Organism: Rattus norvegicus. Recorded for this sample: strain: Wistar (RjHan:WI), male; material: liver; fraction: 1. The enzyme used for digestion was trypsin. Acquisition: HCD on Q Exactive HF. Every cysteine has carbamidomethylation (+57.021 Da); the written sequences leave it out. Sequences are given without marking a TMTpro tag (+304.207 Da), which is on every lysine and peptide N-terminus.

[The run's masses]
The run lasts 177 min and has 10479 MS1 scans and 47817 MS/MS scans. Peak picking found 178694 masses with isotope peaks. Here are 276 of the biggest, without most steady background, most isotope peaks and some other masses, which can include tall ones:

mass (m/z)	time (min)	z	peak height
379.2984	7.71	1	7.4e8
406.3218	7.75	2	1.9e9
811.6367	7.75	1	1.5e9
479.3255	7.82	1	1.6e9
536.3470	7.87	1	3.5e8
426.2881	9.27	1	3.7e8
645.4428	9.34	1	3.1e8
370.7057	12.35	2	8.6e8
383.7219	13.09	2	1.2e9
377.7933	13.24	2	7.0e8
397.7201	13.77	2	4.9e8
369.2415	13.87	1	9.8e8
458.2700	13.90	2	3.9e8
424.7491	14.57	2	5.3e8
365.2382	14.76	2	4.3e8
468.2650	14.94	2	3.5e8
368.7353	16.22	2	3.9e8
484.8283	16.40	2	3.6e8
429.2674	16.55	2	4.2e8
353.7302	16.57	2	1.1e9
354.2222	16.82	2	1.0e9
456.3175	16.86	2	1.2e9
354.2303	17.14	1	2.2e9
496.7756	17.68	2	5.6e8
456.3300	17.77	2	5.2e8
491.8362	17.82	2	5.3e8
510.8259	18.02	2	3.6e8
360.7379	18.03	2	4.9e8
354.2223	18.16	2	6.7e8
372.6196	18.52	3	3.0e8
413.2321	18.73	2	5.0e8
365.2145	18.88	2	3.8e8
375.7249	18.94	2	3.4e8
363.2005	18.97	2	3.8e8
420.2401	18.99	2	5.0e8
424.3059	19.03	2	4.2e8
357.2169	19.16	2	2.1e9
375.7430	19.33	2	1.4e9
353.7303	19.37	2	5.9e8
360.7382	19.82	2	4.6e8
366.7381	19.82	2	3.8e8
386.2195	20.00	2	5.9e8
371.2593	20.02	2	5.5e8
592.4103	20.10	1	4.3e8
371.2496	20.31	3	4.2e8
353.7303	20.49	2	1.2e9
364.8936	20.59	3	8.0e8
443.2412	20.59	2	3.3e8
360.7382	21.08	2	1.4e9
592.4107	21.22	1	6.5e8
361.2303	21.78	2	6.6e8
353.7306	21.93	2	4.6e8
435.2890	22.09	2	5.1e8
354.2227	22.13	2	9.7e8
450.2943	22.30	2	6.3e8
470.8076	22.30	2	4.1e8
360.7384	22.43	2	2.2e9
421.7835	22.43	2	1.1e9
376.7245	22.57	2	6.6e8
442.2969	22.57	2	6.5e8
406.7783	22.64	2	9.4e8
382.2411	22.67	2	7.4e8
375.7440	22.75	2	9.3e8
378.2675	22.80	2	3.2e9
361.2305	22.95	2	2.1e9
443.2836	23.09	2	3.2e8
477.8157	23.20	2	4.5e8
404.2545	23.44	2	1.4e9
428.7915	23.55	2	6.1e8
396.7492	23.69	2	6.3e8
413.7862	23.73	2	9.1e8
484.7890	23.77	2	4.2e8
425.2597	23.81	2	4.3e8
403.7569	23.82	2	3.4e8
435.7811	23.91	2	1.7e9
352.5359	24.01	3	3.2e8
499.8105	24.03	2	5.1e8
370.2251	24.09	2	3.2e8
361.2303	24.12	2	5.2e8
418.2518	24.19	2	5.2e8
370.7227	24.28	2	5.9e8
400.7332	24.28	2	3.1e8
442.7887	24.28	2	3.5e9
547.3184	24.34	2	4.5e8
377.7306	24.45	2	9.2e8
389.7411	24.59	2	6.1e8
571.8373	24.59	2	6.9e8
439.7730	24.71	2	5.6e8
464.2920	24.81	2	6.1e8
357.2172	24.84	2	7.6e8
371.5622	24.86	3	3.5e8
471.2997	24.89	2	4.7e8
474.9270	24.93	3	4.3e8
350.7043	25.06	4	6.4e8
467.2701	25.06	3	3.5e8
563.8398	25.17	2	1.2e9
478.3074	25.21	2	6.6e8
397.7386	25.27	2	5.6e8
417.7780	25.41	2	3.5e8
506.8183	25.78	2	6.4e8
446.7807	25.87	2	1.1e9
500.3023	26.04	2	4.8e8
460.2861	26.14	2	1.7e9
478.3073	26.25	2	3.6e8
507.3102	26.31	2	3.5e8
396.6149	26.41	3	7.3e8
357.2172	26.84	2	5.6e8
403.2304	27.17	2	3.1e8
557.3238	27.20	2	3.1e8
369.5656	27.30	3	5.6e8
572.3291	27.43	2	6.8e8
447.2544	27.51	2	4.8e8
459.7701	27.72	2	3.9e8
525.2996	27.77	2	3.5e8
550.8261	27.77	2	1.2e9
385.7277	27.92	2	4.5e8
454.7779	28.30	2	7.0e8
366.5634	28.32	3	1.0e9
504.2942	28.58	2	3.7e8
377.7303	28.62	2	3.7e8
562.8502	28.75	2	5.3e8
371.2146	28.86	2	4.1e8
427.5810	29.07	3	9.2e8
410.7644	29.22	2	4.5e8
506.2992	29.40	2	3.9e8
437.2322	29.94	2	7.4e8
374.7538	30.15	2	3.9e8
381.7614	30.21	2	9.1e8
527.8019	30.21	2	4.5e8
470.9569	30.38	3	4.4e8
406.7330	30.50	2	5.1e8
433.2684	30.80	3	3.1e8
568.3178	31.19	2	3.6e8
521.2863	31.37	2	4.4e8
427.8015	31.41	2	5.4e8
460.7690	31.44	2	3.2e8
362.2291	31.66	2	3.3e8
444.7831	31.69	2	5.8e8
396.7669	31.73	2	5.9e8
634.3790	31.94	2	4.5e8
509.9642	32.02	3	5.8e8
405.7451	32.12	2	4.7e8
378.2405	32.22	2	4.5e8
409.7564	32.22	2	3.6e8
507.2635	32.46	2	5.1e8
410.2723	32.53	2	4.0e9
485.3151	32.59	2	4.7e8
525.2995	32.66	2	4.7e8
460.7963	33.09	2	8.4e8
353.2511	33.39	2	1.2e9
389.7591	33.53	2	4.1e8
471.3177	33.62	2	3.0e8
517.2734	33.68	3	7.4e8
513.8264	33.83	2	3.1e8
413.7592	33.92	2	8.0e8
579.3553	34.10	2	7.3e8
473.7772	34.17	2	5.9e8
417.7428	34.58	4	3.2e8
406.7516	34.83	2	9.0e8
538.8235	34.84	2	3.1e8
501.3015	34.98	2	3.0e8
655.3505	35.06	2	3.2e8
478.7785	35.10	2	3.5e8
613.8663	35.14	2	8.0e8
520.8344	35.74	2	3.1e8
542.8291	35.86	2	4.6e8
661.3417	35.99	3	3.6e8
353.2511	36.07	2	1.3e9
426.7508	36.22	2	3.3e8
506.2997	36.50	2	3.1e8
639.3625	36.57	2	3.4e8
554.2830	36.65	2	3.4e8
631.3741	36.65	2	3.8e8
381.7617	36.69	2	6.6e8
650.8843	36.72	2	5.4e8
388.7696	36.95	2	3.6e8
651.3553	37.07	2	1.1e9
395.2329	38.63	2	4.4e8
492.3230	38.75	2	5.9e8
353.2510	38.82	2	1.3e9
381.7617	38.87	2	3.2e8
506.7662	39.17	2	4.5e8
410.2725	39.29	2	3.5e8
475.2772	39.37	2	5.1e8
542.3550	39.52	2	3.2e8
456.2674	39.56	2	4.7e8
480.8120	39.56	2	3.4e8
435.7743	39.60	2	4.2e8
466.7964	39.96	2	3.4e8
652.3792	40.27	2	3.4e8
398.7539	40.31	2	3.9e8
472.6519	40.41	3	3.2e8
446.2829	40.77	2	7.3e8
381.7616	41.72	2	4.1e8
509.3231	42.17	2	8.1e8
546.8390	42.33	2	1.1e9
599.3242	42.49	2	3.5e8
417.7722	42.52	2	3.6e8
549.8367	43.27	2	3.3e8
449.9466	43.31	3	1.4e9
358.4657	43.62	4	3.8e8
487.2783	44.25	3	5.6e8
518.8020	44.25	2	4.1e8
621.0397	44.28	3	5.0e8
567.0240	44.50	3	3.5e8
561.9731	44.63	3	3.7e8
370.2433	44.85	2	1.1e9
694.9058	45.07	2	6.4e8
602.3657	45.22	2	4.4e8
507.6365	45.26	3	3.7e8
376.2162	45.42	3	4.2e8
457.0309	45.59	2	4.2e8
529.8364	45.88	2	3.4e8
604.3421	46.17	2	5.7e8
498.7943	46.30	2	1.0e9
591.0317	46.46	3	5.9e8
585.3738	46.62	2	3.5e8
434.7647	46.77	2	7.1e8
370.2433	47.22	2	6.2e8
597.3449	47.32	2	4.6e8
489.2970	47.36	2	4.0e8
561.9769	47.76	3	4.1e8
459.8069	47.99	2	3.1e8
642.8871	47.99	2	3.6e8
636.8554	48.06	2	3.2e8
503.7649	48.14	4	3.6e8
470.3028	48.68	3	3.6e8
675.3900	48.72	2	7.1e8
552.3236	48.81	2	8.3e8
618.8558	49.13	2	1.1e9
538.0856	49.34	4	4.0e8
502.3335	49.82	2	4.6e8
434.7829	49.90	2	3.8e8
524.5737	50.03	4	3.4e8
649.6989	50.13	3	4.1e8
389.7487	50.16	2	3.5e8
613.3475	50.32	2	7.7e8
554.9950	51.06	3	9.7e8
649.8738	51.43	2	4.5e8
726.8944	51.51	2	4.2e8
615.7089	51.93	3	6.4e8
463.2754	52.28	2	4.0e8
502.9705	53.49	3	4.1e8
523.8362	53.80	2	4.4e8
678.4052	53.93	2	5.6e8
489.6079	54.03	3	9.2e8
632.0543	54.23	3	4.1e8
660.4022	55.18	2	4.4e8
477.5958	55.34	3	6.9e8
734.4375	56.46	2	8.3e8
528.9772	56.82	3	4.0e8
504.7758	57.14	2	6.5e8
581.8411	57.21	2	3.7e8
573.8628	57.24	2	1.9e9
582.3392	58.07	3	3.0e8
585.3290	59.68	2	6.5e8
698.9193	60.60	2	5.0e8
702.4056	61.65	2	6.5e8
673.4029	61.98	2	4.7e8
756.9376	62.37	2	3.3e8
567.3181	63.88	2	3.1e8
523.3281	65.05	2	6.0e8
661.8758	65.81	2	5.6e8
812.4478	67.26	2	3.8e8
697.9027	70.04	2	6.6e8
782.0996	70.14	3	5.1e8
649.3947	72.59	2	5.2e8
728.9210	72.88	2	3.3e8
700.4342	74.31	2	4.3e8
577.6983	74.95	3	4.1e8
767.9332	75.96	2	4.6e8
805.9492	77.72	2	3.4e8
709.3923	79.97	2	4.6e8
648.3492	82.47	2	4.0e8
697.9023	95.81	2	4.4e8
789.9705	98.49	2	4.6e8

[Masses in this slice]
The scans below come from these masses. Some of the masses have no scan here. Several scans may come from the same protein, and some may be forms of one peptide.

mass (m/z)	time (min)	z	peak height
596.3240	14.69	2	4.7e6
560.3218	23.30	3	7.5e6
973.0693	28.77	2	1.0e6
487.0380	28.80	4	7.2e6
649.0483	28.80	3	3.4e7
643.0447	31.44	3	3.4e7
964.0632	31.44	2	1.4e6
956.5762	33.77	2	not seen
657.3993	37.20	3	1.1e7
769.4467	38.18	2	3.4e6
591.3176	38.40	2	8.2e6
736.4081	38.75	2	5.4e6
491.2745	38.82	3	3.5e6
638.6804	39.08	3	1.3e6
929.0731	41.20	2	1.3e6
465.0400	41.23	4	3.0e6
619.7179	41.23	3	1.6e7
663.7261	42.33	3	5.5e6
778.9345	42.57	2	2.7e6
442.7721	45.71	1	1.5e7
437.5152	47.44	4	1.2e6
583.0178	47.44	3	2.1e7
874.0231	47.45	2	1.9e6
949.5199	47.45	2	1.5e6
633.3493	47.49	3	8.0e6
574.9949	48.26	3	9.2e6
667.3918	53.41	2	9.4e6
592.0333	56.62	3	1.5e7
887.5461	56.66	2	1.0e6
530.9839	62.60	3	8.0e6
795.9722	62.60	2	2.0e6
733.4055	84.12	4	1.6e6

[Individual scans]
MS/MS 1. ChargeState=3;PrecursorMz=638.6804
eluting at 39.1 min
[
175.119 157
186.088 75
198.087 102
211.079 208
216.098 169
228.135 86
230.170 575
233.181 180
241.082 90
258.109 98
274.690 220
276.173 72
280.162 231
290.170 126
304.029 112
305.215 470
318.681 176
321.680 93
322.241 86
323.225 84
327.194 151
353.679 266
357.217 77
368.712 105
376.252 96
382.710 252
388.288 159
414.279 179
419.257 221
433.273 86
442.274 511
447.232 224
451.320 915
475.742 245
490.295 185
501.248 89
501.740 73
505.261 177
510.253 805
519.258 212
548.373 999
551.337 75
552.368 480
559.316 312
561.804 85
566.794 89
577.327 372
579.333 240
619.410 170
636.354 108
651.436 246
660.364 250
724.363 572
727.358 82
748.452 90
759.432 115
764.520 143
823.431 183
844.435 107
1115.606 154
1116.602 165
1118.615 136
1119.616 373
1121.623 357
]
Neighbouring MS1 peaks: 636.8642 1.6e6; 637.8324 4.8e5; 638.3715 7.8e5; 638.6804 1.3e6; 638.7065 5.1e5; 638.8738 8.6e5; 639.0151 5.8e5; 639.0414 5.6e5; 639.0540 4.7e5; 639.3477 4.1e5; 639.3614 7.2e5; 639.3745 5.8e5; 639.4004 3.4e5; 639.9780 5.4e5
Peak assignments: 451.320 -> y1 +K, 548.373 -> y2 +P, 274.690 -> y2++, 619.410 -> y3 +A, 748.452 -> y4 +E, 419.257 -> b1 +N, 490.295 -> b2 +A, 577.327 -> b3 +S, 724.363 -> b4 +M(ox), 823.431 -> b5 +V, 559.316 -> b3-H2O, 660.364 -> b4-CH4SO, 759.432 -> b5-CH4SO, 305.215 -> intact tag
Interpretation: NASM(ox)VQSQEAPK
Confidence: 99%
Alternatives: none close

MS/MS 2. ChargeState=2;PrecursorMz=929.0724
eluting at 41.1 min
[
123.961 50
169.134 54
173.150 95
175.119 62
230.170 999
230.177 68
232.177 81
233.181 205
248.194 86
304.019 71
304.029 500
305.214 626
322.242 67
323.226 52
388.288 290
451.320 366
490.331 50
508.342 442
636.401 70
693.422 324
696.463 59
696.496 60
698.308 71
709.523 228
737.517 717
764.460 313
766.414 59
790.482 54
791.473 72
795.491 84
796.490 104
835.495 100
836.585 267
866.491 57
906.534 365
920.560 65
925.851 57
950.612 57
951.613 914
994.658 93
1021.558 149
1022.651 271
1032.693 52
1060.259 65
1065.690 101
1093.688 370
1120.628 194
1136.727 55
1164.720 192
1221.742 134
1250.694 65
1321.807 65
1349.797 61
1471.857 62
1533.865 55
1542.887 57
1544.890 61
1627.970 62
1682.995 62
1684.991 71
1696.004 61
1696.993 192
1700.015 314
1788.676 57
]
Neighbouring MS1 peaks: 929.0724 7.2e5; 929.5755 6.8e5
Peak assignments: 451.320 -> y1 +K, 508.342 -> y2 +G, 636.401 -> y3 +Q, 693.422 -> y4 +G, 764.460 -> y5 +A, 835.495 -> y6 +A, 906.534 -> y7 +A, 1021.558 -> y8 +D, 1120.628 -> y9 +V, 737.517 -> b1 +K, 836.585 -> b2 +V, 951.613 -> b3 +D, 1022.651 -> b4 +A, 1093.688 -> b5 +A, 1164.720 -> b6 +A, 1221.742 -> b7 +G, 1349.797 -> b8 +Q, 490.331 -> y2-H2O, 709.523 -> a1, 994.658 -> a4, 1065.690 -> a5, 1136.727 -> a6, 1321.807 -> a8, 920.560 -> precursor-NH3++, 305.214 -> intact tag
Interpretation: KVDAAAGQGK
Confidence: 99%
Alternatives: none close

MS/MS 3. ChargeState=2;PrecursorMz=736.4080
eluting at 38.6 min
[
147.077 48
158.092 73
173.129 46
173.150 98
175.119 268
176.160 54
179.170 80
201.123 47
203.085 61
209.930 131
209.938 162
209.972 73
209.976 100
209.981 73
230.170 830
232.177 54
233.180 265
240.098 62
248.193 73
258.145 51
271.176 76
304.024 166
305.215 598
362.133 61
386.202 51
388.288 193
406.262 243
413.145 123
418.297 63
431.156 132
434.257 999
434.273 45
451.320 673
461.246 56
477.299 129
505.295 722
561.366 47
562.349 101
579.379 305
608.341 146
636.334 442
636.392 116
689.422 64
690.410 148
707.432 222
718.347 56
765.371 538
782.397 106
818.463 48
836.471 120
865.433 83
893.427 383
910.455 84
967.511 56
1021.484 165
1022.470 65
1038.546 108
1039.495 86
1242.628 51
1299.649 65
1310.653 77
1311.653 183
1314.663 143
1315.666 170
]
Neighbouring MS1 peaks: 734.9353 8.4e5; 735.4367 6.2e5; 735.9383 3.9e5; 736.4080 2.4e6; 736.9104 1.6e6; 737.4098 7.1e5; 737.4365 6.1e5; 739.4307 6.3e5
Peak assignments: 451.320 -> y1 +K, 579.379 -> y2 +Q, 707.432 -> y3 +Q, 836.471 -> y4 +E, 967.511 -> y5 +M, 1038.546 -> y6 +A, 434.257 -> b1 +E, 505.295 -> b2 +A, 636.334 -> b3 +M, 765.371 -> b4 +E, 893.427 -> b5 +Q, 1021.484 -> b6 +Q, 561.366 -> y2-H2O, 562.349 -> y2-NH3, 689.422 -> y3-H2O, 690.410 -> y3-NH3, 818.463 -> y4-H2O, 406.262 -> a1, 477.299 -> a2, 608.341 -> a3, 865.433 -> a5, 203.085 -> int(AM), 305.215 -> intact tag
Interpretation: EAMEQQK
Confidence: 99%
Alternatives: none close

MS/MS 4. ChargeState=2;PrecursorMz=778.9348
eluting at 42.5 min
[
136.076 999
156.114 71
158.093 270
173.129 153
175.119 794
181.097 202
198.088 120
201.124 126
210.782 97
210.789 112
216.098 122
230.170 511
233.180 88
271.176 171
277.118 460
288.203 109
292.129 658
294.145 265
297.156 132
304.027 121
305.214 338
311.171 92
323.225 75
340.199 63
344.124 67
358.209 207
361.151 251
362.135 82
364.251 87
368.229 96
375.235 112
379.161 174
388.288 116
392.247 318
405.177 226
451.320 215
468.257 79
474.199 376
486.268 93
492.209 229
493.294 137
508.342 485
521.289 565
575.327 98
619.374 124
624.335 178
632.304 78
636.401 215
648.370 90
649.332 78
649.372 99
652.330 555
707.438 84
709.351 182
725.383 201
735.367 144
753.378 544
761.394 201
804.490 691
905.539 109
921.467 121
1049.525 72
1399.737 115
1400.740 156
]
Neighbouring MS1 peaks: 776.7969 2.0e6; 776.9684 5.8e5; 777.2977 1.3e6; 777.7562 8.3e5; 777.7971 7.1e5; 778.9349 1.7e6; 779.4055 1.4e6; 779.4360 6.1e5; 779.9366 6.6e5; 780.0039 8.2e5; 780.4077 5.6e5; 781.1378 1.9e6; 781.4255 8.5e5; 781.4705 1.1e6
Peak assignments: 451.320 -> y1 +K, 508.342 -> y2 +G, 636.401 -> y3 +Q, 707.438 -> y4 +A, 804.490 -> y5 +P, 905.539 -> y6 +T, 392.247 -> b1 +S, 521.289 -> b2 +E, 652.330 -> b3 +M, 753.378 -> b4 +T, 921.467 -> b6 +PA, 1049.525 -> b7 +Q, 619.374 -> y3-NH3, 735.367 -> b4-H2O, 364.251 -> a1, 493.294 -> a2, 624.335 -> a3, 725.383 -> a4, 297.156 -> int(PAQ), 305.214 -> intact tag
Interpretation: SEMTPAQGK
Confidence: 99%
Alternatives: none close

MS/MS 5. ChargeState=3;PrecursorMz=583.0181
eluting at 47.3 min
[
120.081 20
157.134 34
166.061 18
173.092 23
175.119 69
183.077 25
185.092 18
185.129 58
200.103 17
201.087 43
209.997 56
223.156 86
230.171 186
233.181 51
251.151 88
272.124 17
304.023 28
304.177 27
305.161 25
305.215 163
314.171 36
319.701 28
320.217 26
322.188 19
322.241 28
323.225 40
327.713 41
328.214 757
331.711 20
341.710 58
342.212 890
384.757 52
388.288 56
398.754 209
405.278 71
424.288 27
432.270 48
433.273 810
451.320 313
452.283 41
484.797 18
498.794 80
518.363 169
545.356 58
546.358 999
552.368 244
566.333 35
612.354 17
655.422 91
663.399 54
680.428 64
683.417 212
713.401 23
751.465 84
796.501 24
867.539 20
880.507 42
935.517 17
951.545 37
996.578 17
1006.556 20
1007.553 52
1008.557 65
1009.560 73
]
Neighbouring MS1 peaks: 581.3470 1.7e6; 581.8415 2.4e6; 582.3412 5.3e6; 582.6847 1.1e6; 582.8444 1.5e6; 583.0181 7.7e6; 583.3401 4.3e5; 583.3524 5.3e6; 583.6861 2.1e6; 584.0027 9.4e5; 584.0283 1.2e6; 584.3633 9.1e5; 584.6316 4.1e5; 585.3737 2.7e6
Peak assignments: 451.320 -> y1 +K, 552.368 -> y2 +T, 680.428 -> y3 +Q, 751.465 -> y4 +A, 880.507 -> y5 +E, 951.545 -> y6 +A, 433.273 -> b1 +Q, 546.358 -> b2 +L, 683.417 -> b3 +H, 342.212 -> b3++, 796.501 -> b4 +L, 398.754 -> b4++, 867.539 -> b5 +A, 996.578 -> b6 +E, 498.794 -> b6++, 663.399 -> y3-NH3, 331.711 -> y3-H2O++, 405.278 -> a1, 518.363 -> a2, 655.422 -> a3, 157.134 -> int(LA-CO), 173.092 -> int(AE-CO), 183.077 -> int(AE-H2O), 185.129 -> int(LA), 200.103 -> int(AQ), 201.087 -> int(AE), 223.156 -> int(LH-CO), 251.151 -> int(LH), 272.124 -> int(AEA), 314.171 -> int(LAE), 322.188 -> int(HLA), 305.215 -> intact tag
Interpretation: QLHLAEAQTK
Confidence: 99%
Alternatives: none close

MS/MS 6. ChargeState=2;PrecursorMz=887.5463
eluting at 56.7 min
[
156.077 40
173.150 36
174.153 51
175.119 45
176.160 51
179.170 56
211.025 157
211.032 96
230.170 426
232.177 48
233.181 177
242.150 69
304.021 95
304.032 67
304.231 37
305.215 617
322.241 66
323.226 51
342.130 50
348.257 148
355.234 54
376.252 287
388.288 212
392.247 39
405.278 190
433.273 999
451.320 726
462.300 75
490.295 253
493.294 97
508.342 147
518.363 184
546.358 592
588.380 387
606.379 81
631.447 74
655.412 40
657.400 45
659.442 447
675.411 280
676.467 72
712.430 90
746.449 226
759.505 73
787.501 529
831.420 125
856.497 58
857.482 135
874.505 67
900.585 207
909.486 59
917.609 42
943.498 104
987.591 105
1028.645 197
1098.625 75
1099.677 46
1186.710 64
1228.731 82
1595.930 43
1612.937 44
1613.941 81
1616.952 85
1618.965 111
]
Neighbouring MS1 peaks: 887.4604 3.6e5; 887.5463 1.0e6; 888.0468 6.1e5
Peak assignments: 451.320 -> y1 +K, 588.380 -> y2 +H, 675.411 -> y3 +S, 746.449 -> y4 +A, 874.505 -> y5 +Q, 987.591 -> y6 +L, 1228.731 -> y8 +LQ, 433.273 -> b1 +Q, 546.358 -> b2 +I, 659.442 -> b3 +L, 787.501 -> b4 +Q, 900.585 -> b5 +L, 1028.645 -> b6 +Q, 1099.677 -> b7 +A, 1186.710 -> b8 +S, 657.400 -> y3-H2O, 856.497 -> y5-H2O, 857.482 -> y5-NH3, 1098.625 -> y7-NH3, 405.278 -> a1, 518.363 -> a2, 631.447 -> a3, 759.505 -> a4, 242.150 -> int(LQ), 355.234 -> int(ILQ), 305.215 -> intact tag
Interpretation: QILQLQASHK
Confidence: 99%
Alternatives: none close

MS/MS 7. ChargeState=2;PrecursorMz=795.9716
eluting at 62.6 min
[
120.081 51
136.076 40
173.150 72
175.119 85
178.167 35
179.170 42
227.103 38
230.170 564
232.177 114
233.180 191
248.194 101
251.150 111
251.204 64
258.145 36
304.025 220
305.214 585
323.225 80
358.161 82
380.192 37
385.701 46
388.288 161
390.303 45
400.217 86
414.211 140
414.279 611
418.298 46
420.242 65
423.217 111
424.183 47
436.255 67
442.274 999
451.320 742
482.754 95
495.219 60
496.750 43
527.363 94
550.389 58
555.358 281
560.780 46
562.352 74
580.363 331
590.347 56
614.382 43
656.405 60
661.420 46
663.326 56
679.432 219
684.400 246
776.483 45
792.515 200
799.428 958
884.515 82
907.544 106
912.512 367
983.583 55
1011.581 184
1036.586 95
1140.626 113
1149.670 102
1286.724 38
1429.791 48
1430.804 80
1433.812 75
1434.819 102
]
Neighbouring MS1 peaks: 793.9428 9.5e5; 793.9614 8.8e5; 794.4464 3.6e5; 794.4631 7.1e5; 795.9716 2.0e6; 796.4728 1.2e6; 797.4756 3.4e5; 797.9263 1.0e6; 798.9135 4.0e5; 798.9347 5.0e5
Peak assignments: 451.320 -> y1 +K, 580.363 -> y2 +E, 679.432 -> y3 +V, 792.515 -> y4 +L, 907.544 -> y5 +D, 1036.586 -> y6 +E, 1149.670 -> y7 +L, 442.274 -> b1 +H, 555.358 -> b2 +L, 684.400 -> b3 +E, 799.428 -> b4 +D, 400.217 -> b4++, 912.512 -> b5 +L, 1011.581 -> b6 +V, 1140.626 -> b7 +E, 562.352 -> y2-H2O, 661.420 -> y3-H2O, 414.279 -> a1, 527.363 -> a2, 656.405 -> a3, 884.515 -> a5, 983.583 -> a6, 358.161 -> int(LED), 305.214 -> intact tag
Interpretation: HLEDLVEK
Confidence: 99%
Alternatives: none close

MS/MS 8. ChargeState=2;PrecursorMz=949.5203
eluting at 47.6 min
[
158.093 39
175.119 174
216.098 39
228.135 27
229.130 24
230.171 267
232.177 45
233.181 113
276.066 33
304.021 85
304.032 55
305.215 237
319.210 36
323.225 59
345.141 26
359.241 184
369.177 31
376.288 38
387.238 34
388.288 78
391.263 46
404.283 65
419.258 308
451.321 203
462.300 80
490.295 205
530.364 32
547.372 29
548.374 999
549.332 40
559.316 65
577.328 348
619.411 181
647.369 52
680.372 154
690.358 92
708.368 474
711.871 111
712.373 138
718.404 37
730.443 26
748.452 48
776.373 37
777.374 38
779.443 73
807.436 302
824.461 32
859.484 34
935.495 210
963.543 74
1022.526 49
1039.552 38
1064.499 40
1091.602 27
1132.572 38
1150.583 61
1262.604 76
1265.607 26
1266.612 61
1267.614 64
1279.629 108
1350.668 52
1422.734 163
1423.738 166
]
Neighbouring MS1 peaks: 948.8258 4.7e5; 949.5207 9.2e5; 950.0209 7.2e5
Against scan 1, the neutral mass is about 15.99 Da lighter. Shared peaks include scan 1's b1, b2, b3, y1, y2, y3 and y4. Shifted by that mass: that scan's b4 to 708.368, b5 to 807.436.
Peak assignments: 451.321 -> y1 +K, 548.374 -> y2 +P, 619.411 -> y3 +A, 748.452 -> y4 +E, 963.543 -> y6 +SQ, 1091.602 -> y7 +Q, 419.258 -> b1 +N, 490.295 -> b2 +A, 577.328 -> b3 +S, 708.368 -> b4 +M, 807.436 -> b5 +V, 935.495 -> b6 +Q, 1022.526 -> b7 +S, 1150.583 -> b8 +Q, 1279.629 -> b9 +E, 1350.668 -> b10 +A, 530.364 -> y2-H2O, 730.443 -> y4-H2O, 859.484 -> y5-NH3, 559.316 -> b3-H2O, 690.358 -> b4-H2O, 1132.572 -> b8-H2O, 1262.604 -> b9-NH3, 391.263 -> a1, 462.300 -> a2, 549.332 -> a3, 680.372 -> a4, 779.443 -> a5, 216.098 -> int(QS), 228.135 -> int(VQ), 345.141 -> int(SQE), 305.215 -> intact tag
Interpretation: NASMVQSQEAPK
Confidence: 99%
Alternatives: none close

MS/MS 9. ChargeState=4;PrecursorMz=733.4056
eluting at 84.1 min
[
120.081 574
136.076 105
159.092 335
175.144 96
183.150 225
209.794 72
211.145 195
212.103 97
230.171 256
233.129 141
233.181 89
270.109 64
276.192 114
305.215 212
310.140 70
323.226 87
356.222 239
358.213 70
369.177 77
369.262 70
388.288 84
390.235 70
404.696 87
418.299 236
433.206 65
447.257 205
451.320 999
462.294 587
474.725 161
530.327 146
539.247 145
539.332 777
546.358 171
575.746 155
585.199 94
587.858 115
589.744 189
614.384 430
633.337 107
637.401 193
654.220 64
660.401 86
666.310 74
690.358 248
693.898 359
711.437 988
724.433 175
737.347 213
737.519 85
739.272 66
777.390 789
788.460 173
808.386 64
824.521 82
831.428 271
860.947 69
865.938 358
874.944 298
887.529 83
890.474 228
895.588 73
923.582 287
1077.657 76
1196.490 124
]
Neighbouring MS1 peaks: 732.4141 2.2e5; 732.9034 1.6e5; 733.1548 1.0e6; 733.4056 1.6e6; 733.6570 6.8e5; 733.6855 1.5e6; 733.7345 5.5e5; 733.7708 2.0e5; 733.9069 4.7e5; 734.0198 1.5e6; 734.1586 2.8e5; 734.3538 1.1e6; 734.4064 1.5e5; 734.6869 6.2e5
Peak assignments: 451.320 -> y1 +K, 614.384 -> y2 +Y, 711.437 -> y3 +P, 356.222 -> y3++, 824.521 -> y4 +L, 737.519 -> b1 +K, 369.262 -> b1++, 923.582 -> b3 +GE, 462.294 -> b3++, 1077.657 -> b5 +PG, 539.332 -> b5++, 587.858 -> b6++ +P, 693.898 -> b8++ +PD, 831.428 -> b10++ +CD, 874.944 -> b11++ +S, 530.327 -> b5-H2O++, 865.938 -> b11-H2O++, 895.588 -> a3, 183.150 -> int(PL-CO), 211.145 -> int(PL), 310.140 -> int(PPD), 358.213 -> int(PLF), 585.199 -> int(PPDCD), 120.081 -> F immonium, 136.076 -> Y immonium, 305.215 -> intact tag
Interpretation: KGEPGPPDCDSPLFLPYK via the M+1 peak
Confidence: 99%
Alternatives: none close

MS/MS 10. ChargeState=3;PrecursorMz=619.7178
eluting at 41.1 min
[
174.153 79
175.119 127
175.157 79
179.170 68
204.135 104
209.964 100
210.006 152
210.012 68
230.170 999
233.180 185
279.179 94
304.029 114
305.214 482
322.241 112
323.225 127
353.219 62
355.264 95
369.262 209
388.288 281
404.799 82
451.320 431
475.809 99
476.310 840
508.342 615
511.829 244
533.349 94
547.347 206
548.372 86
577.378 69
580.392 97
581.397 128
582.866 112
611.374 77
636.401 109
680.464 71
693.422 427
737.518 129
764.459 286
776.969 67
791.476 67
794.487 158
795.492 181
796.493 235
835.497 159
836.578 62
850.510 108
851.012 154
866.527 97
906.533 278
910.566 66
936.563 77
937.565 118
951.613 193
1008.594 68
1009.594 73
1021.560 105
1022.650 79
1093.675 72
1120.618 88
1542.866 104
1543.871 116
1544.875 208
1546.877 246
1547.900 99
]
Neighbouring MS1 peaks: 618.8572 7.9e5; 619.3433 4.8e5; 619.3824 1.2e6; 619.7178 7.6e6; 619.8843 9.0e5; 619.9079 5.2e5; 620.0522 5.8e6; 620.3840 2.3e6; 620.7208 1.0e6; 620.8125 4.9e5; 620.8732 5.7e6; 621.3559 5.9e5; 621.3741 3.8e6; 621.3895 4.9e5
The same neutral mass as scan 2, at another charge and at about the same time. The peaks in common include scan 2's y1, y2, y3, y4, y5, y6, y7 and y8.
Peak assignments: 451.320 -> y1 +K, 508.342 -> y2 +G, 636.401 -> y3 +Q, 693.422 -> y4 +G, 764.459 -> y5 +A, 835.497 -> y6 +A, 906.533 -> y7 +A, 1021.560 -> y8 +D, 737.518 -> b1 +K, 369.262 -> b1++, 836.578 -> b2 +V, 951.613 -> b3 +D, 476.310 -> b3++, 1022.650 -> b4 +A, 511.829 -> b4++, 547.347 -> b5++ +A, 582.866 -> b6++ +A, 611.374 -> b7++ +G, 305.214 -> intact tag
Interpretation: KVDAAAGQGK
Confidence: 99%
Alternatives: none close

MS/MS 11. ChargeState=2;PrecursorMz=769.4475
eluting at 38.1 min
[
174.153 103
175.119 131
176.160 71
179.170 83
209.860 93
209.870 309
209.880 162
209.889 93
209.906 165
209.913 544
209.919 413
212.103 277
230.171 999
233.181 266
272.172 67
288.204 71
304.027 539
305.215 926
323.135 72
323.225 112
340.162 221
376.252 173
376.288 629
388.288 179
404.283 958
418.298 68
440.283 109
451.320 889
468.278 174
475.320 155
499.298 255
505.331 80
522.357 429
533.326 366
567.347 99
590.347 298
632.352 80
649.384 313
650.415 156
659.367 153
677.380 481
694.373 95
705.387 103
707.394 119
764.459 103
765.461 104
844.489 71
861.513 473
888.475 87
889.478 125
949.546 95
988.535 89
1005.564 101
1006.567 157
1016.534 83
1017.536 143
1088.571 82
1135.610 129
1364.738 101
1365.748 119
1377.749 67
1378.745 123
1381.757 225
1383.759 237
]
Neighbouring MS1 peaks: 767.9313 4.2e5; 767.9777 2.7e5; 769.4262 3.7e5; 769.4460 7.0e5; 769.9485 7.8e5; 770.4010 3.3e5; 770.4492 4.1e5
Peak assignments: 451.320 -> y1 +K, 522.357 -> y2 +A, 650.415 -> y3 +Q, 764.459 -> y4 +N, 861.513 -> y5 +P, 1005.564 -> y7 +GS, 404.283 -> b1 +V, 533.326 -> b2 +E, 590.347 -> b3 +G, 677.380 -> b4 +S, 888.475 -> b6 +PN, 1016.534 -> b7 +Q, 844.489 -> y5-NH3, 988.535 -> y7-NH3, 659.367 -> b4-H2O, 376.288 -> a1, 505.331 -> a2, 649.384 -> a4, 340.162 -> int(PNQ), 305.215 -> intact tag
Interpretation: VEGSPNQAK
Confidence: 99%
Alternatives: none close

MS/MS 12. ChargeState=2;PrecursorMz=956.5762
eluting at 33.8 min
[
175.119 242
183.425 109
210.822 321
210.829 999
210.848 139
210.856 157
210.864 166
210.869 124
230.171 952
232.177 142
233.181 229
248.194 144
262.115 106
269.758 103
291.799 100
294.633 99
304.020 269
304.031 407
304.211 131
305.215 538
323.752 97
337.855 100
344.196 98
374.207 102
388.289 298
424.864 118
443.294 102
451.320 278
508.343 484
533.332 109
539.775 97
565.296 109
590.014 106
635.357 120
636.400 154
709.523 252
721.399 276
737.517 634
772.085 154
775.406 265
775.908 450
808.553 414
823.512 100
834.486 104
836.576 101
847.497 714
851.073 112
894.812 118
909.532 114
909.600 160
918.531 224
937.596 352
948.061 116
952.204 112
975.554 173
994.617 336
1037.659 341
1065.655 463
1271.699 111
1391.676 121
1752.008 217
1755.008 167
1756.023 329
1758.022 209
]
Peak assignments: 451.320 -> y1 +K, 508.343 -> y2 +G, 636.400 -> y3 +Q, 847.497 -> y5 +PN, 918.531 -> y6 +A, 975.554 -> y7 +G, 737.517 -> b1 +K, 808.553 -> b2 +A, 937.596 -> b3 +E, 994.617 -> b4 +G, 1065.655 -> b5 +A, 533.332 -> b5++, 709.523 -> a1, 909.600 -> a3, 1037.659 -> a5, 948.061 -> precursor-NH3++, 305.215 -> intact tag
Interpretation: KAEGAPNQGK
Confidence: 99%
Alternatives: none close

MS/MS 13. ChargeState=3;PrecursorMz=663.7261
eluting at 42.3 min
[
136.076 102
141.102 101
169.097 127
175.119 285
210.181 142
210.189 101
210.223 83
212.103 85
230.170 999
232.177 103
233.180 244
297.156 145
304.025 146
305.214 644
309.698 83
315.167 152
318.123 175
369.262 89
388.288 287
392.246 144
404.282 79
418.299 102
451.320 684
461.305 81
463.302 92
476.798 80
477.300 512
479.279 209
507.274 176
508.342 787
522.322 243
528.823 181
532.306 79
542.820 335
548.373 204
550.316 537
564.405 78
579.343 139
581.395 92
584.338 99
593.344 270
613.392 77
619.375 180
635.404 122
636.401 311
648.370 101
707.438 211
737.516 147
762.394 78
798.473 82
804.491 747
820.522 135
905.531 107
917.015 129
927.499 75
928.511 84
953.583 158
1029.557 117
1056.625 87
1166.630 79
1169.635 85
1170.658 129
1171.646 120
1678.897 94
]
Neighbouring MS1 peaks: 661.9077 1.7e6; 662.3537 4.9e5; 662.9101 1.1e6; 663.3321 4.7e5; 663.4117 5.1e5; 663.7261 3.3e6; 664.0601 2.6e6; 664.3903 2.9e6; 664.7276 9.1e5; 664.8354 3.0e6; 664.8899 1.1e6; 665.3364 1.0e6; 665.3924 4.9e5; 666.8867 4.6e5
Relative to scan 4, the neutral mass is about 432.30 Da heavier. Shared peaks include that scan's y1, y2, y3, y4, y5 and y6. Shifted by that mass: that scan's b2 to 953.583 (b3 here).
Peak assignments: 451.320 -> y1 +K, 508.342 -> y2 +G, 636.401 -> y3 +Q, 707.438 -> y4 +A, 804.491 -> y5 +P, 905.531 -> y6 +T, 737.516 -> b1 +K, 369.262 -> b1++, 953.583 -> b3 +SE, 477.300 -> b3++, 542.820 -> b4++ +M, 593.344 -> b5++ +T, 619.375 -> y3-NH3, 584.338 -> b5-H2O++, 297.156 -> int(PAQ), 305.214 -> intact tag
Interpretation: KSEMTPAQGK
Confidence: 99%
Alternatives: none close

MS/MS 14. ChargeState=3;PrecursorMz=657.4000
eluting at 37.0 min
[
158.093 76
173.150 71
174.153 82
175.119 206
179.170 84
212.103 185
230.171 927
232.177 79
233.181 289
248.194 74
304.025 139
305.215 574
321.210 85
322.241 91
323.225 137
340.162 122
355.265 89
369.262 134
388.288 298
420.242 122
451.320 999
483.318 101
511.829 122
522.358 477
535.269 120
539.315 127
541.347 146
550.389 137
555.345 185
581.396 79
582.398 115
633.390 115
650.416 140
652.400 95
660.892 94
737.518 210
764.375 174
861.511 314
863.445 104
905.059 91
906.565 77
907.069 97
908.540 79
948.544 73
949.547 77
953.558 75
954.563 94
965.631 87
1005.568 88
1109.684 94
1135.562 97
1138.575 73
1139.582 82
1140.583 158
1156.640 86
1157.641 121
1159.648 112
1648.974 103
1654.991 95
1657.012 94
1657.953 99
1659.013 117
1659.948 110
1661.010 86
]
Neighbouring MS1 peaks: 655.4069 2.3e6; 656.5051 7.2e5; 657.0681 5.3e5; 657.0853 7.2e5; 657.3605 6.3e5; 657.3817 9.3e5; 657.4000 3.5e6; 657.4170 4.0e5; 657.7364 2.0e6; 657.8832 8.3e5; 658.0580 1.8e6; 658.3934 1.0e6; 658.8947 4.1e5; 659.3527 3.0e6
Against scan 11, the neutral mass is about 432.30 Da heavier. Shared peaks include scan 11's y1, y2, y3, y5 and y7. Shifted by that mass: scan 11's b2 to 965.631 (b3 here), b4 to 1109.684 (b5 here).
Peak assignments: 451.320 -> y1 +K, 522.358 -> y2 +A, 650.416 -> y3 +Q, 861.511 -> y5 +PN, 948.544 -> y6 +S, 1005.568 -> y7 +G, 737.518 -> b1 +K, 369.262 -> b1++, 965.631 -> b3 +VE, 483.318 -> b3++, 511.829 -> b4++ +G, 1109.684 -> b5 +S, 555.345 -> b5++, 660.892 -> b7++ +PN, 633.390 -> y3-NH3, 340.162 -> int(PNQ), 305.215 -> intact tag, 949.547 -> y6 isotope
Interpretation: KVEGSPNQAK
Confidence: 99%
Alternatives: none close

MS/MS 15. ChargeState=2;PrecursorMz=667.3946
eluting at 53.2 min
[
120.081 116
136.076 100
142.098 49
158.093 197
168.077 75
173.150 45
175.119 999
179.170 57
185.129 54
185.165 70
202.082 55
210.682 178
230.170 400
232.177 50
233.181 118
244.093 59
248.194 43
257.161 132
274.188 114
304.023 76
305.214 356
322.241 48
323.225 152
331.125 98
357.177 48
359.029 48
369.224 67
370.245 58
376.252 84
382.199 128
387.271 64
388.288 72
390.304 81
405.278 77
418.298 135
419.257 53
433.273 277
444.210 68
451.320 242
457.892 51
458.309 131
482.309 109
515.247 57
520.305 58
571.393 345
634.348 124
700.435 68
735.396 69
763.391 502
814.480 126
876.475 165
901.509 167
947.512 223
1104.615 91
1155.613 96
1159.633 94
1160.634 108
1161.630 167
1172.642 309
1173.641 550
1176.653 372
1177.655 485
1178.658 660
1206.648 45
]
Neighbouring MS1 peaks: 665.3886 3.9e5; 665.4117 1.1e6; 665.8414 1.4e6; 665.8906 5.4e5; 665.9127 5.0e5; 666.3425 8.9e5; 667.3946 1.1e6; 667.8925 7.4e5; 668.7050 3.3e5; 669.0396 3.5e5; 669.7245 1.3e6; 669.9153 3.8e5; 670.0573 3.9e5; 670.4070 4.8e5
Peak assignments: 175.119 -> y1 +R, 274.188 -> y2 +V, 387.271 -> y3 +L, 458.309 -> y4 +A, 571.393 -> y5 +L, 700.435 -> y6 +E, 814.480 -> y7 +N, 901.509 -> y8 +S, 433.273 -> b1 +Q, 520.305 -> b2 +S, 634.348 -> b3 +N, 763.391 -> b4 +E, 876.475 -> b5 +L, 947.512 -> b6 +A, 158.093 -> y1-NH3, 257.161 -> y2-NH3, 370.245 -> y3-NH3, 405.278 -> a1, 735.396 -> a4, 331.125 -> int(SNE), 357.177 -> int(NEL), 444.210 -> int(SNEL), 305.214 -> intact tag
Interpretation: QSNELALVR
Confidence: 99%
Alternatives: none close

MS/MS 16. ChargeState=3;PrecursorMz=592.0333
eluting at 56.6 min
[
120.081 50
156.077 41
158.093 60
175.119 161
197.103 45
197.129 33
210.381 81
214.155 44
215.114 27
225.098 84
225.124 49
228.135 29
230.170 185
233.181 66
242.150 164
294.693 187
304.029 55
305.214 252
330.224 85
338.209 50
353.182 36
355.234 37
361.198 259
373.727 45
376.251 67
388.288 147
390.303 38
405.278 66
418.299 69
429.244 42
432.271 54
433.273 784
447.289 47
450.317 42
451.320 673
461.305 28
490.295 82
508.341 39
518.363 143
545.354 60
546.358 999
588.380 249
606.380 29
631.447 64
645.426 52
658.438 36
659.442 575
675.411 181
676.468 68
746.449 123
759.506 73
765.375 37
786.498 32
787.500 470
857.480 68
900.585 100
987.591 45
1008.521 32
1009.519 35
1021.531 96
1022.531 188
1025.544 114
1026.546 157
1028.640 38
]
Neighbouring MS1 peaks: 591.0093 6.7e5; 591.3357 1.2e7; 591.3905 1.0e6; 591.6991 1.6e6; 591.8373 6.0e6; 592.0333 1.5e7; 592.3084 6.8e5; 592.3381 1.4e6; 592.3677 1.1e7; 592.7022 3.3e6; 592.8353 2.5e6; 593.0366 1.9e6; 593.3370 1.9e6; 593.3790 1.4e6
The same neutral mass as scan 6, at another charge and at about the same time. Shared peaks include scan 6's b4, b5, b6, y1, y2, y3, y4 and y6.
Peak assignments: 451.320 -> y1 +K, 588.380 -> y2 +H, 294.693 -> y2++, 675.411 -> y3 +S, 338.209 -> y3++, 746.449 -> y4 +A, 373.727 -> y4++, 987.591 -> y6 +LQ, 433.273 -> b1 +Q, 546.358 -> b2 +I, 659.442 -> b3 +L, 787.500 -> b4 +Q, 900.585 -> b5 +L, 1028.640 -> b6 +Q, 857.480 -> y5-NH3, 429.244 -> y5-NH3++, 405.278 -> a1, 518.363 -> a2, 631.447 -> a3, 759.506 -> a4, 197.103 -> int(SH-CO), 214.155 -> int(LQ-CO), 225.098 -> int(SH), 242.150 -> int(LQ), 355.234 -> int(ILQ), 305.214 -> intact tag
Interpretation: QILQLQASHK
Confidence: 99%
Alternatives: none close

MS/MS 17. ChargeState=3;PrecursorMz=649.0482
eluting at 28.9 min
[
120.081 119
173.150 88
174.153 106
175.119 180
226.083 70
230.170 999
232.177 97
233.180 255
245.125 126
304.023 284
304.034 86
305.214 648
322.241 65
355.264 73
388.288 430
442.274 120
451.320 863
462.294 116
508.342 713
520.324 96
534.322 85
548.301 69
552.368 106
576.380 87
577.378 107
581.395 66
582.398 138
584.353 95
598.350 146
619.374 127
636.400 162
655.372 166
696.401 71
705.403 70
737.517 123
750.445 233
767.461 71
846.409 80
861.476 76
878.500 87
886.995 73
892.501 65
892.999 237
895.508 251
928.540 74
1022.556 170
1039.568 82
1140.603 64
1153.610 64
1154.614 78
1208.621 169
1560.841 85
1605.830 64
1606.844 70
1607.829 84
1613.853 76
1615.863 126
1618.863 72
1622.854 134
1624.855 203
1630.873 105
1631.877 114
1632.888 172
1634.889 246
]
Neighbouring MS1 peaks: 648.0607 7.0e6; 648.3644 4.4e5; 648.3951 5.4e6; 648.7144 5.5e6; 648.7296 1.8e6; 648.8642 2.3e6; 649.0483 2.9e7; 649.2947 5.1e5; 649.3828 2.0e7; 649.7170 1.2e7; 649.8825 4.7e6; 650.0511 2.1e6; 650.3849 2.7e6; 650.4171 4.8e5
Peak assignments: 451.320 -> y1 +K, 508.342 -> y2 +G, 636.400 -> y3 +Q, 750.445 -> y4 +N, 878.500 -> y5 +Q, 1022.556 -> y7 +GS, 1208.621 -> y9 +GE, 737.517 -> b1 +K, 462.294 -> b3++ +GE, 534.322 -> b5++ +GS, 598.350 -> b6++ +Q, 655.372 -> b7++ +N, 619.374 -> y3-NH3, 861.476 -> y5-NH3, 305.214 -> intact tag
Interpretation: KGEGSQNQGK
Confidence: 99%
Alternatives: none close

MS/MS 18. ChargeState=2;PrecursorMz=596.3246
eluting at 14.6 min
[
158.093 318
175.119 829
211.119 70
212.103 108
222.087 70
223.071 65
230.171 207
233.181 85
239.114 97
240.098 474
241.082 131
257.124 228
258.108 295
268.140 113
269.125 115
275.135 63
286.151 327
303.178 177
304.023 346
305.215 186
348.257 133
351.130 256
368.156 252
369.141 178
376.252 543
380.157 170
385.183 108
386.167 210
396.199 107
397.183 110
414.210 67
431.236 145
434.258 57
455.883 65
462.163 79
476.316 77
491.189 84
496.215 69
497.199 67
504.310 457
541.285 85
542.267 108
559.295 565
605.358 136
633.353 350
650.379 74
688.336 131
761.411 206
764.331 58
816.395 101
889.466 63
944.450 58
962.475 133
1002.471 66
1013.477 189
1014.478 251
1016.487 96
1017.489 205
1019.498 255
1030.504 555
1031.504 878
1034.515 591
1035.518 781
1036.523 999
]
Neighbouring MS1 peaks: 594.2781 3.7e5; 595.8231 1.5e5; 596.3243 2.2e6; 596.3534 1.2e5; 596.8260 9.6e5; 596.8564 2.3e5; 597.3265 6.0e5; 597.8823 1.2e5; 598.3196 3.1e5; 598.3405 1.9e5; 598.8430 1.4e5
Peak assignments: 175.119 -> y1 +R, 303.178 -> y2 +Q, 431.236 -> y3 +Q, 559.295 -> y4 +Q, 688.336 -> y5 +E, 816.395 -> y6 +Q, 376.252 -> b1 +A, 504.310 -> b2 +Q, 633.353 -> b3 +E, 761.411 -> b4 +Q, 889.466 -> b5 +Q, 158.093 -> y1-NH3, 286.151 -> y2-NH3, 414.210 -> y3-NH3, 541.285 -> y4-H2O, 542.267 -> y4-NH3, 348.257 -> a1, 476.316 -> a2, 605.358 -> a3, 368.156 -> int(QEQ-H2O), 385.183 -> int(QQQ), 386.167 -> int(QEQ), 305.215 -> intact tag
Interpretation: AQEQQQR
Confidence: 99%
Alternatives: none close

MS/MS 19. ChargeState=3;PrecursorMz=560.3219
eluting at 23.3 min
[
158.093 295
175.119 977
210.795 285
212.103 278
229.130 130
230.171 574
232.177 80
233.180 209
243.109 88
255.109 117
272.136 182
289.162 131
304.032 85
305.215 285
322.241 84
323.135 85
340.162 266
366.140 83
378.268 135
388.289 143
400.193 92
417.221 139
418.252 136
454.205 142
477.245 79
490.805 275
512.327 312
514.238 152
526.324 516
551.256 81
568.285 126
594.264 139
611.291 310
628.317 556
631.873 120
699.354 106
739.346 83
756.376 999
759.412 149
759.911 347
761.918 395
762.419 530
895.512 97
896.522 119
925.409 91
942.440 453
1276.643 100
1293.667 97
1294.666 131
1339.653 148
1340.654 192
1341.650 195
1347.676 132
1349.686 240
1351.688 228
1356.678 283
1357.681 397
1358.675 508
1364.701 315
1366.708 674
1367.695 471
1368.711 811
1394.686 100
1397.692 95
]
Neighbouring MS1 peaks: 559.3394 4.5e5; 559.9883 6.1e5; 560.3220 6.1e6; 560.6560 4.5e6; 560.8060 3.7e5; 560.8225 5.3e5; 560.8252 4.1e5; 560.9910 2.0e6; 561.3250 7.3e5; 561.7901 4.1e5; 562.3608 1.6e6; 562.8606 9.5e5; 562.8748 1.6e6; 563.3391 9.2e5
Peak assignments: 175.119 -> y1 +R, 289.162 -> y2 +N, 417.221 -> y3 +Q, 628.317 -> y5 +PN, 699.354 -> y6 +A, 756.376 -> y7 +G, 942.440 -> y9 +GE, 490.805 -> b4++, 526.324 -> b5++ +A, 631.873 -> b7++ +PN, 158.093 -> y1-NH3, 272.136 -> y2-NH3, 400.193 -> y3-NH3, 514.238 -> y4-NH3, 611.291 -> y5-NH3, 739.346 -> y7-NH3, 925.409 -> y9-NH3, 340.162 -> int(PNQ), 454.205 -> int(PNQN), 305.215 -> intact tag
Interpretation: KGEGAPNQNR
Confidence: 99%
Alternatives: none close

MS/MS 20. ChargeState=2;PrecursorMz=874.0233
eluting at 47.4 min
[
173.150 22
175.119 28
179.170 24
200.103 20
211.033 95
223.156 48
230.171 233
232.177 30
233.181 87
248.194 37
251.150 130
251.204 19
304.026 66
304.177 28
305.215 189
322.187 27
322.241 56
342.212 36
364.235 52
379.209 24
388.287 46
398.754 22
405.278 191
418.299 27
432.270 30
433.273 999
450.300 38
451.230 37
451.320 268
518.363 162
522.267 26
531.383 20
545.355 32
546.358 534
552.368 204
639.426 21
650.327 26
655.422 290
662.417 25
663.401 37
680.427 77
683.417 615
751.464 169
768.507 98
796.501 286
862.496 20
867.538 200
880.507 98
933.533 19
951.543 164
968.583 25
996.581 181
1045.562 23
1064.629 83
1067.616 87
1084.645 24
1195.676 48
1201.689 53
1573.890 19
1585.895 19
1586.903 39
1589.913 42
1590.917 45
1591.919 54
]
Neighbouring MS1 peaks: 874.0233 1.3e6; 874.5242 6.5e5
The same neutral mass as scan 5, in a different charge state and at about the same time. Recurring here: that scan's b5, b6, y1, y2, y3, y4, y5 and y6.
Peak assignments: 451.320 -> y1 +K, 552.368 -> y2 +T, 680.427 -> y3 +Q, 751.464 -> y4 +A, 880.507 -> y5 +E, 951.543 -> y6 +A, 1064.629 -> y7 +L, 1201.689 -> y8 +H, 433.273 -> b1 +Q, 546.358 -> b2 +L, 683.417 -> b3 +H, 796.501 -> b4 +L, 867.538 -> b5 +A, 996.581 -> b6 +E, 1067.616 -> b7 +A, 1195.676 -> b8 +Q, 662.417 -> y3-H2O, 663.401 -> y3-NH3, 862.496 -> y5-H2O, 933.533 -> y6-H2O, 405.278 -> a1, 518.363 -> a2, 655.422 -> a3, 768.507 -> a4, 968.583 -> a6, 200.103 -> int(AQ), 223.156 -> int(LH-CO), 251.150 -> int(LH), 322.187 -> int(HLA), 364.235 -> int(LHL), 451.230 -> int(HLAE), 305.215 -> intact tag
Interpretation: QLHLAEAQTK
Confidence: 99%
Alternatives: none close

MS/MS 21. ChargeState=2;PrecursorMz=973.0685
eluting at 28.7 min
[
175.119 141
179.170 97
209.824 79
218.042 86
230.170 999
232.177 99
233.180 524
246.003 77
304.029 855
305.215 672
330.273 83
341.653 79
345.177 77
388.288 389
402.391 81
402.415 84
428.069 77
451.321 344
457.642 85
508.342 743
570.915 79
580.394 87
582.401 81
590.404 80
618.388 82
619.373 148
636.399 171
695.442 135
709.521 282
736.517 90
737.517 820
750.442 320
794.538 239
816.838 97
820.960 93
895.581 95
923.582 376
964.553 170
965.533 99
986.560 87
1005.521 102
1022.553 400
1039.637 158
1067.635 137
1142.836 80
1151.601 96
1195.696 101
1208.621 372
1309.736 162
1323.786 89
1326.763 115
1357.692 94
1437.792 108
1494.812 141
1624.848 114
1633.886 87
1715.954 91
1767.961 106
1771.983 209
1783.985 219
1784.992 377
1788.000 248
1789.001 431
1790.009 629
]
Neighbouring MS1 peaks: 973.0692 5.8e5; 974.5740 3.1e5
Same neutral mass as scan 17, in a different charge state and at about the same time. Shared peaks include that scan's b1, y1, y2, y3, y4, y7 and y9.
Peak assignments: 451.321 -> y1 +K, 508.342 -> y2 +G, 636.399 -> y3 +Q, 750.442 -> y4 +N, 965.533 -> y6 +SQ, 1022.553 -> y7 +G, 1151.601 -> y8 +E, 1208.621 -> y9 +G, 737.517 -> b1 +K, 794.538 -> b2 +G, 923.582 -> b3 +E, 1067.635 -> b5 +GS, 1195.696 -> b6 +Q, 1309.736 -> b7 +N, 1437.792 -> b8 +Q, 1494.812 -> b9 +G, 618.388 -> y3-H2O, 619.373 -> y3-NH3, 1005.521 -> y7-NH3, 709.521 -> a1, 895.581 -> a3, 1039.637 -> a5, 964.553 -> precursor-NH3++, 305.215 -> intact tag
Interpretation: KGEGSQNQGK
Confidence: 99%
Alternatives: none close

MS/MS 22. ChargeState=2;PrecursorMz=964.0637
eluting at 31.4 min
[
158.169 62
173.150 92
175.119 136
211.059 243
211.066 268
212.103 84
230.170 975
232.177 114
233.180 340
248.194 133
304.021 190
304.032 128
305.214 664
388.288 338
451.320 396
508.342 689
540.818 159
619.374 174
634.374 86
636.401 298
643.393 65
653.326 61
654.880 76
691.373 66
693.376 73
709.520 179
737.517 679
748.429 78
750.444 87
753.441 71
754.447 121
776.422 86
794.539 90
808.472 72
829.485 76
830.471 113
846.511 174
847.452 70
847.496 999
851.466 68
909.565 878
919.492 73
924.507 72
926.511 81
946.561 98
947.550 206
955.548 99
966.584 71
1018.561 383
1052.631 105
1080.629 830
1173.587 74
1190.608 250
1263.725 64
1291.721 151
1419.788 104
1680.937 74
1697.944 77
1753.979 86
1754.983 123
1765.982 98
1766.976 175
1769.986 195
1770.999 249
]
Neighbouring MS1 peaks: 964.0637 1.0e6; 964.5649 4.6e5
Peak assignments: 451.320 -> y1 +K, 508.342 -> y2 +G, 636.401 -> y3 +Q, 750.444 -> y4 +N, 847.496 -> y5 +P, 1018.561 -> y7 +GN, 1190.608 -> y9 +GD, 737.517 -> b1 +K, 794.539 -> b2 +G, 909.565 -> b3 +D, 966.584 -> b4 +G, 1080.629 -> b5 +N, 540.818 -> b5++, 1291.721 -> b7 +PN, 1419.788 -> b8 +Q, 619.374 -> y3-NH3, 830.471 -> y5-NH3, 1173.587 -> y9-NH3, 709.520 -> a1, 1052.631 -> a5, 1263.725 -> a7, 955.548 -> precursor-NH3++, 212.103 -> int(NP), 305.214 -> intact tag
Interpretation: KGDGNPNQGK
Confidence: 99%
Alternatives: none close

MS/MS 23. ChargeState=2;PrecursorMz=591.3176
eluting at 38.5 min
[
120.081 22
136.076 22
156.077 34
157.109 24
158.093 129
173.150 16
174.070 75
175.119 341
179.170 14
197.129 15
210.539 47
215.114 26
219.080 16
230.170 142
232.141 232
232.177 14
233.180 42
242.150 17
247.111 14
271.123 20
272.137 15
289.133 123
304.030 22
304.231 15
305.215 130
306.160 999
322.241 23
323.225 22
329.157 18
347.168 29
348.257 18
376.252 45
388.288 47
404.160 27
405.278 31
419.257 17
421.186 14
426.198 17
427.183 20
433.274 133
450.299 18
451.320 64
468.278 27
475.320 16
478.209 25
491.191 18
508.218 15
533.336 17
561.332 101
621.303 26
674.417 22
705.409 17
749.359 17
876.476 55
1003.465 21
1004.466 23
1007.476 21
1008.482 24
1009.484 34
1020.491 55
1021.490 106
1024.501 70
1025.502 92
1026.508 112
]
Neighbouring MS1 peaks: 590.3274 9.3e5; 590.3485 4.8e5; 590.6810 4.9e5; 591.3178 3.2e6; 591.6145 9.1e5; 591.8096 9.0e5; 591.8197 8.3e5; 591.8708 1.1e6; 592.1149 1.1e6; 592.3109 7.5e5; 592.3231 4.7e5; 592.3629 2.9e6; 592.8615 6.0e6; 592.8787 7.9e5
Peak assignments: 175.119 -> y1 +R, 306.160 -> y2 +M, 421.186 -> y3 +D, 508.218 -> y4 +S, 621.303 -> y5 +L, 749.359 -> y6 +Q, 433.274 -> b1 +Q, 561.332 -> b2 +Q, 674.417 -> b3 +L, 876.476 -> b5 +SD, 157.109 -> y1-H2O, 158.093 -> y1-NH3, 289.133 -> y2-NH3, 404.160 -> y3-NH3, 491.191 -> y4-NH3, 405.278 -> a1, 533.336 -> a2, 242.150 -> int(QL), 305.215 -> intact tag
Interpretation: QQLSDMR
Confidence: 99%
Alternatives: none close

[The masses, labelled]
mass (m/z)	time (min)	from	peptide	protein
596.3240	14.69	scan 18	AQEQQQR	Rrbp1
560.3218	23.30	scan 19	KGEGAPNQNR	Rrbp1
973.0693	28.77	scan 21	KGEGSQNQGK	Rrbp1
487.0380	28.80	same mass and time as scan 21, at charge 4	KGEGSQNQGK	Rrbp1
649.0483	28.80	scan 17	KGEGSQNQGK	Rrbp1
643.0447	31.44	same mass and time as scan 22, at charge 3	KGDGNPNQGK	Rrbp1
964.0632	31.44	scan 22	KGDGNPNQGK	Rrbp1
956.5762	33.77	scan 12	KAEGAPNQGK	Rrbp1
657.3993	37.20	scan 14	KVEGSPNQAK	Rrbp1
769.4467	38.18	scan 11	VEGSPNQAK	Rrbp1
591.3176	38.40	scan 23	QQLSDMR	Rrbp1
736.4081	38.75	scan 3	EAMEQQK	Rrbp1
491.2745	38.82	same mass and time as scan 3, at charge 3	EAMEQQK	Rrbp1
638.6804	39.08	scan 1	NASM(ox)VQSQEAPK	Rrbp1
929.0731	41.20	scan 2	KVDAAAGQGK	Rrbp1
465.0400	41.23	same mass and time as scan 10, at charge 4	KVDAAAGQGK	Rrbp1
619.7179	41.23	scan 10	KVDAAAGQGK	Rrbp1
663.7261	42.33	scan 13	KSEMTPAQGK	Rrbp1
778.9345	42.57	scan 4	SEMTPAQGK	Rrbp1
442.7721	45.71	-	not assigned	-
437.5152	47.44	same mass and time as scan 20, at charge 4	QLHLAEAQTK	Rrbp1
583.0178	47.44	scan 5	QLHLAEAQTK	Rrbp1
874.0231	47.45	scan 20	QLHLAEAQTK	Rrbp1
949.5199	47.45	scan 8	NASMVQSQEAPK	Rrbp1
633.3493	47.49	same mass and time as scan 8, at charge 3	NASMVQSQEAPK	Rrbp1
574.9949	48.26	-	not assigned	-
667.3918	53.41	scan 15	QSNELALVR	Rrbp1
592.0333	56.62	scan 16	QILQLQASHK	Rrbp1
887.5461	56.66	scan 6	QILQLQASHK	Rrbp1
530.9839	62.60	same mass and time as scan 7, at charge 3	HLEDLVEK	Rrbp1
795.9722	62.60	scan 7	HLEDLVEK	Rrbp1
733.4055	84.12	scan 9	KGEPGPPDCDSPLFLPYK via the M+1 peak	Rrbp1

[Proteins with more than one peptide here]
- Scans 1, 2, 3, 4, 5, 6, 7, 8, 9, 10, 11, 12, 13, 14, 15, 16, 17, 18, 19, 20, 21, 22 and 23: 18 peptides of Ribosome-binding protein 1 (Rrbp1, F1M853). These scans cover residues 561-590, 621-672, 684-701, 915-924, 958-964, 1055-1061, 1102-1111, 1223-1230 and 1294-1309 of its 1453 residues.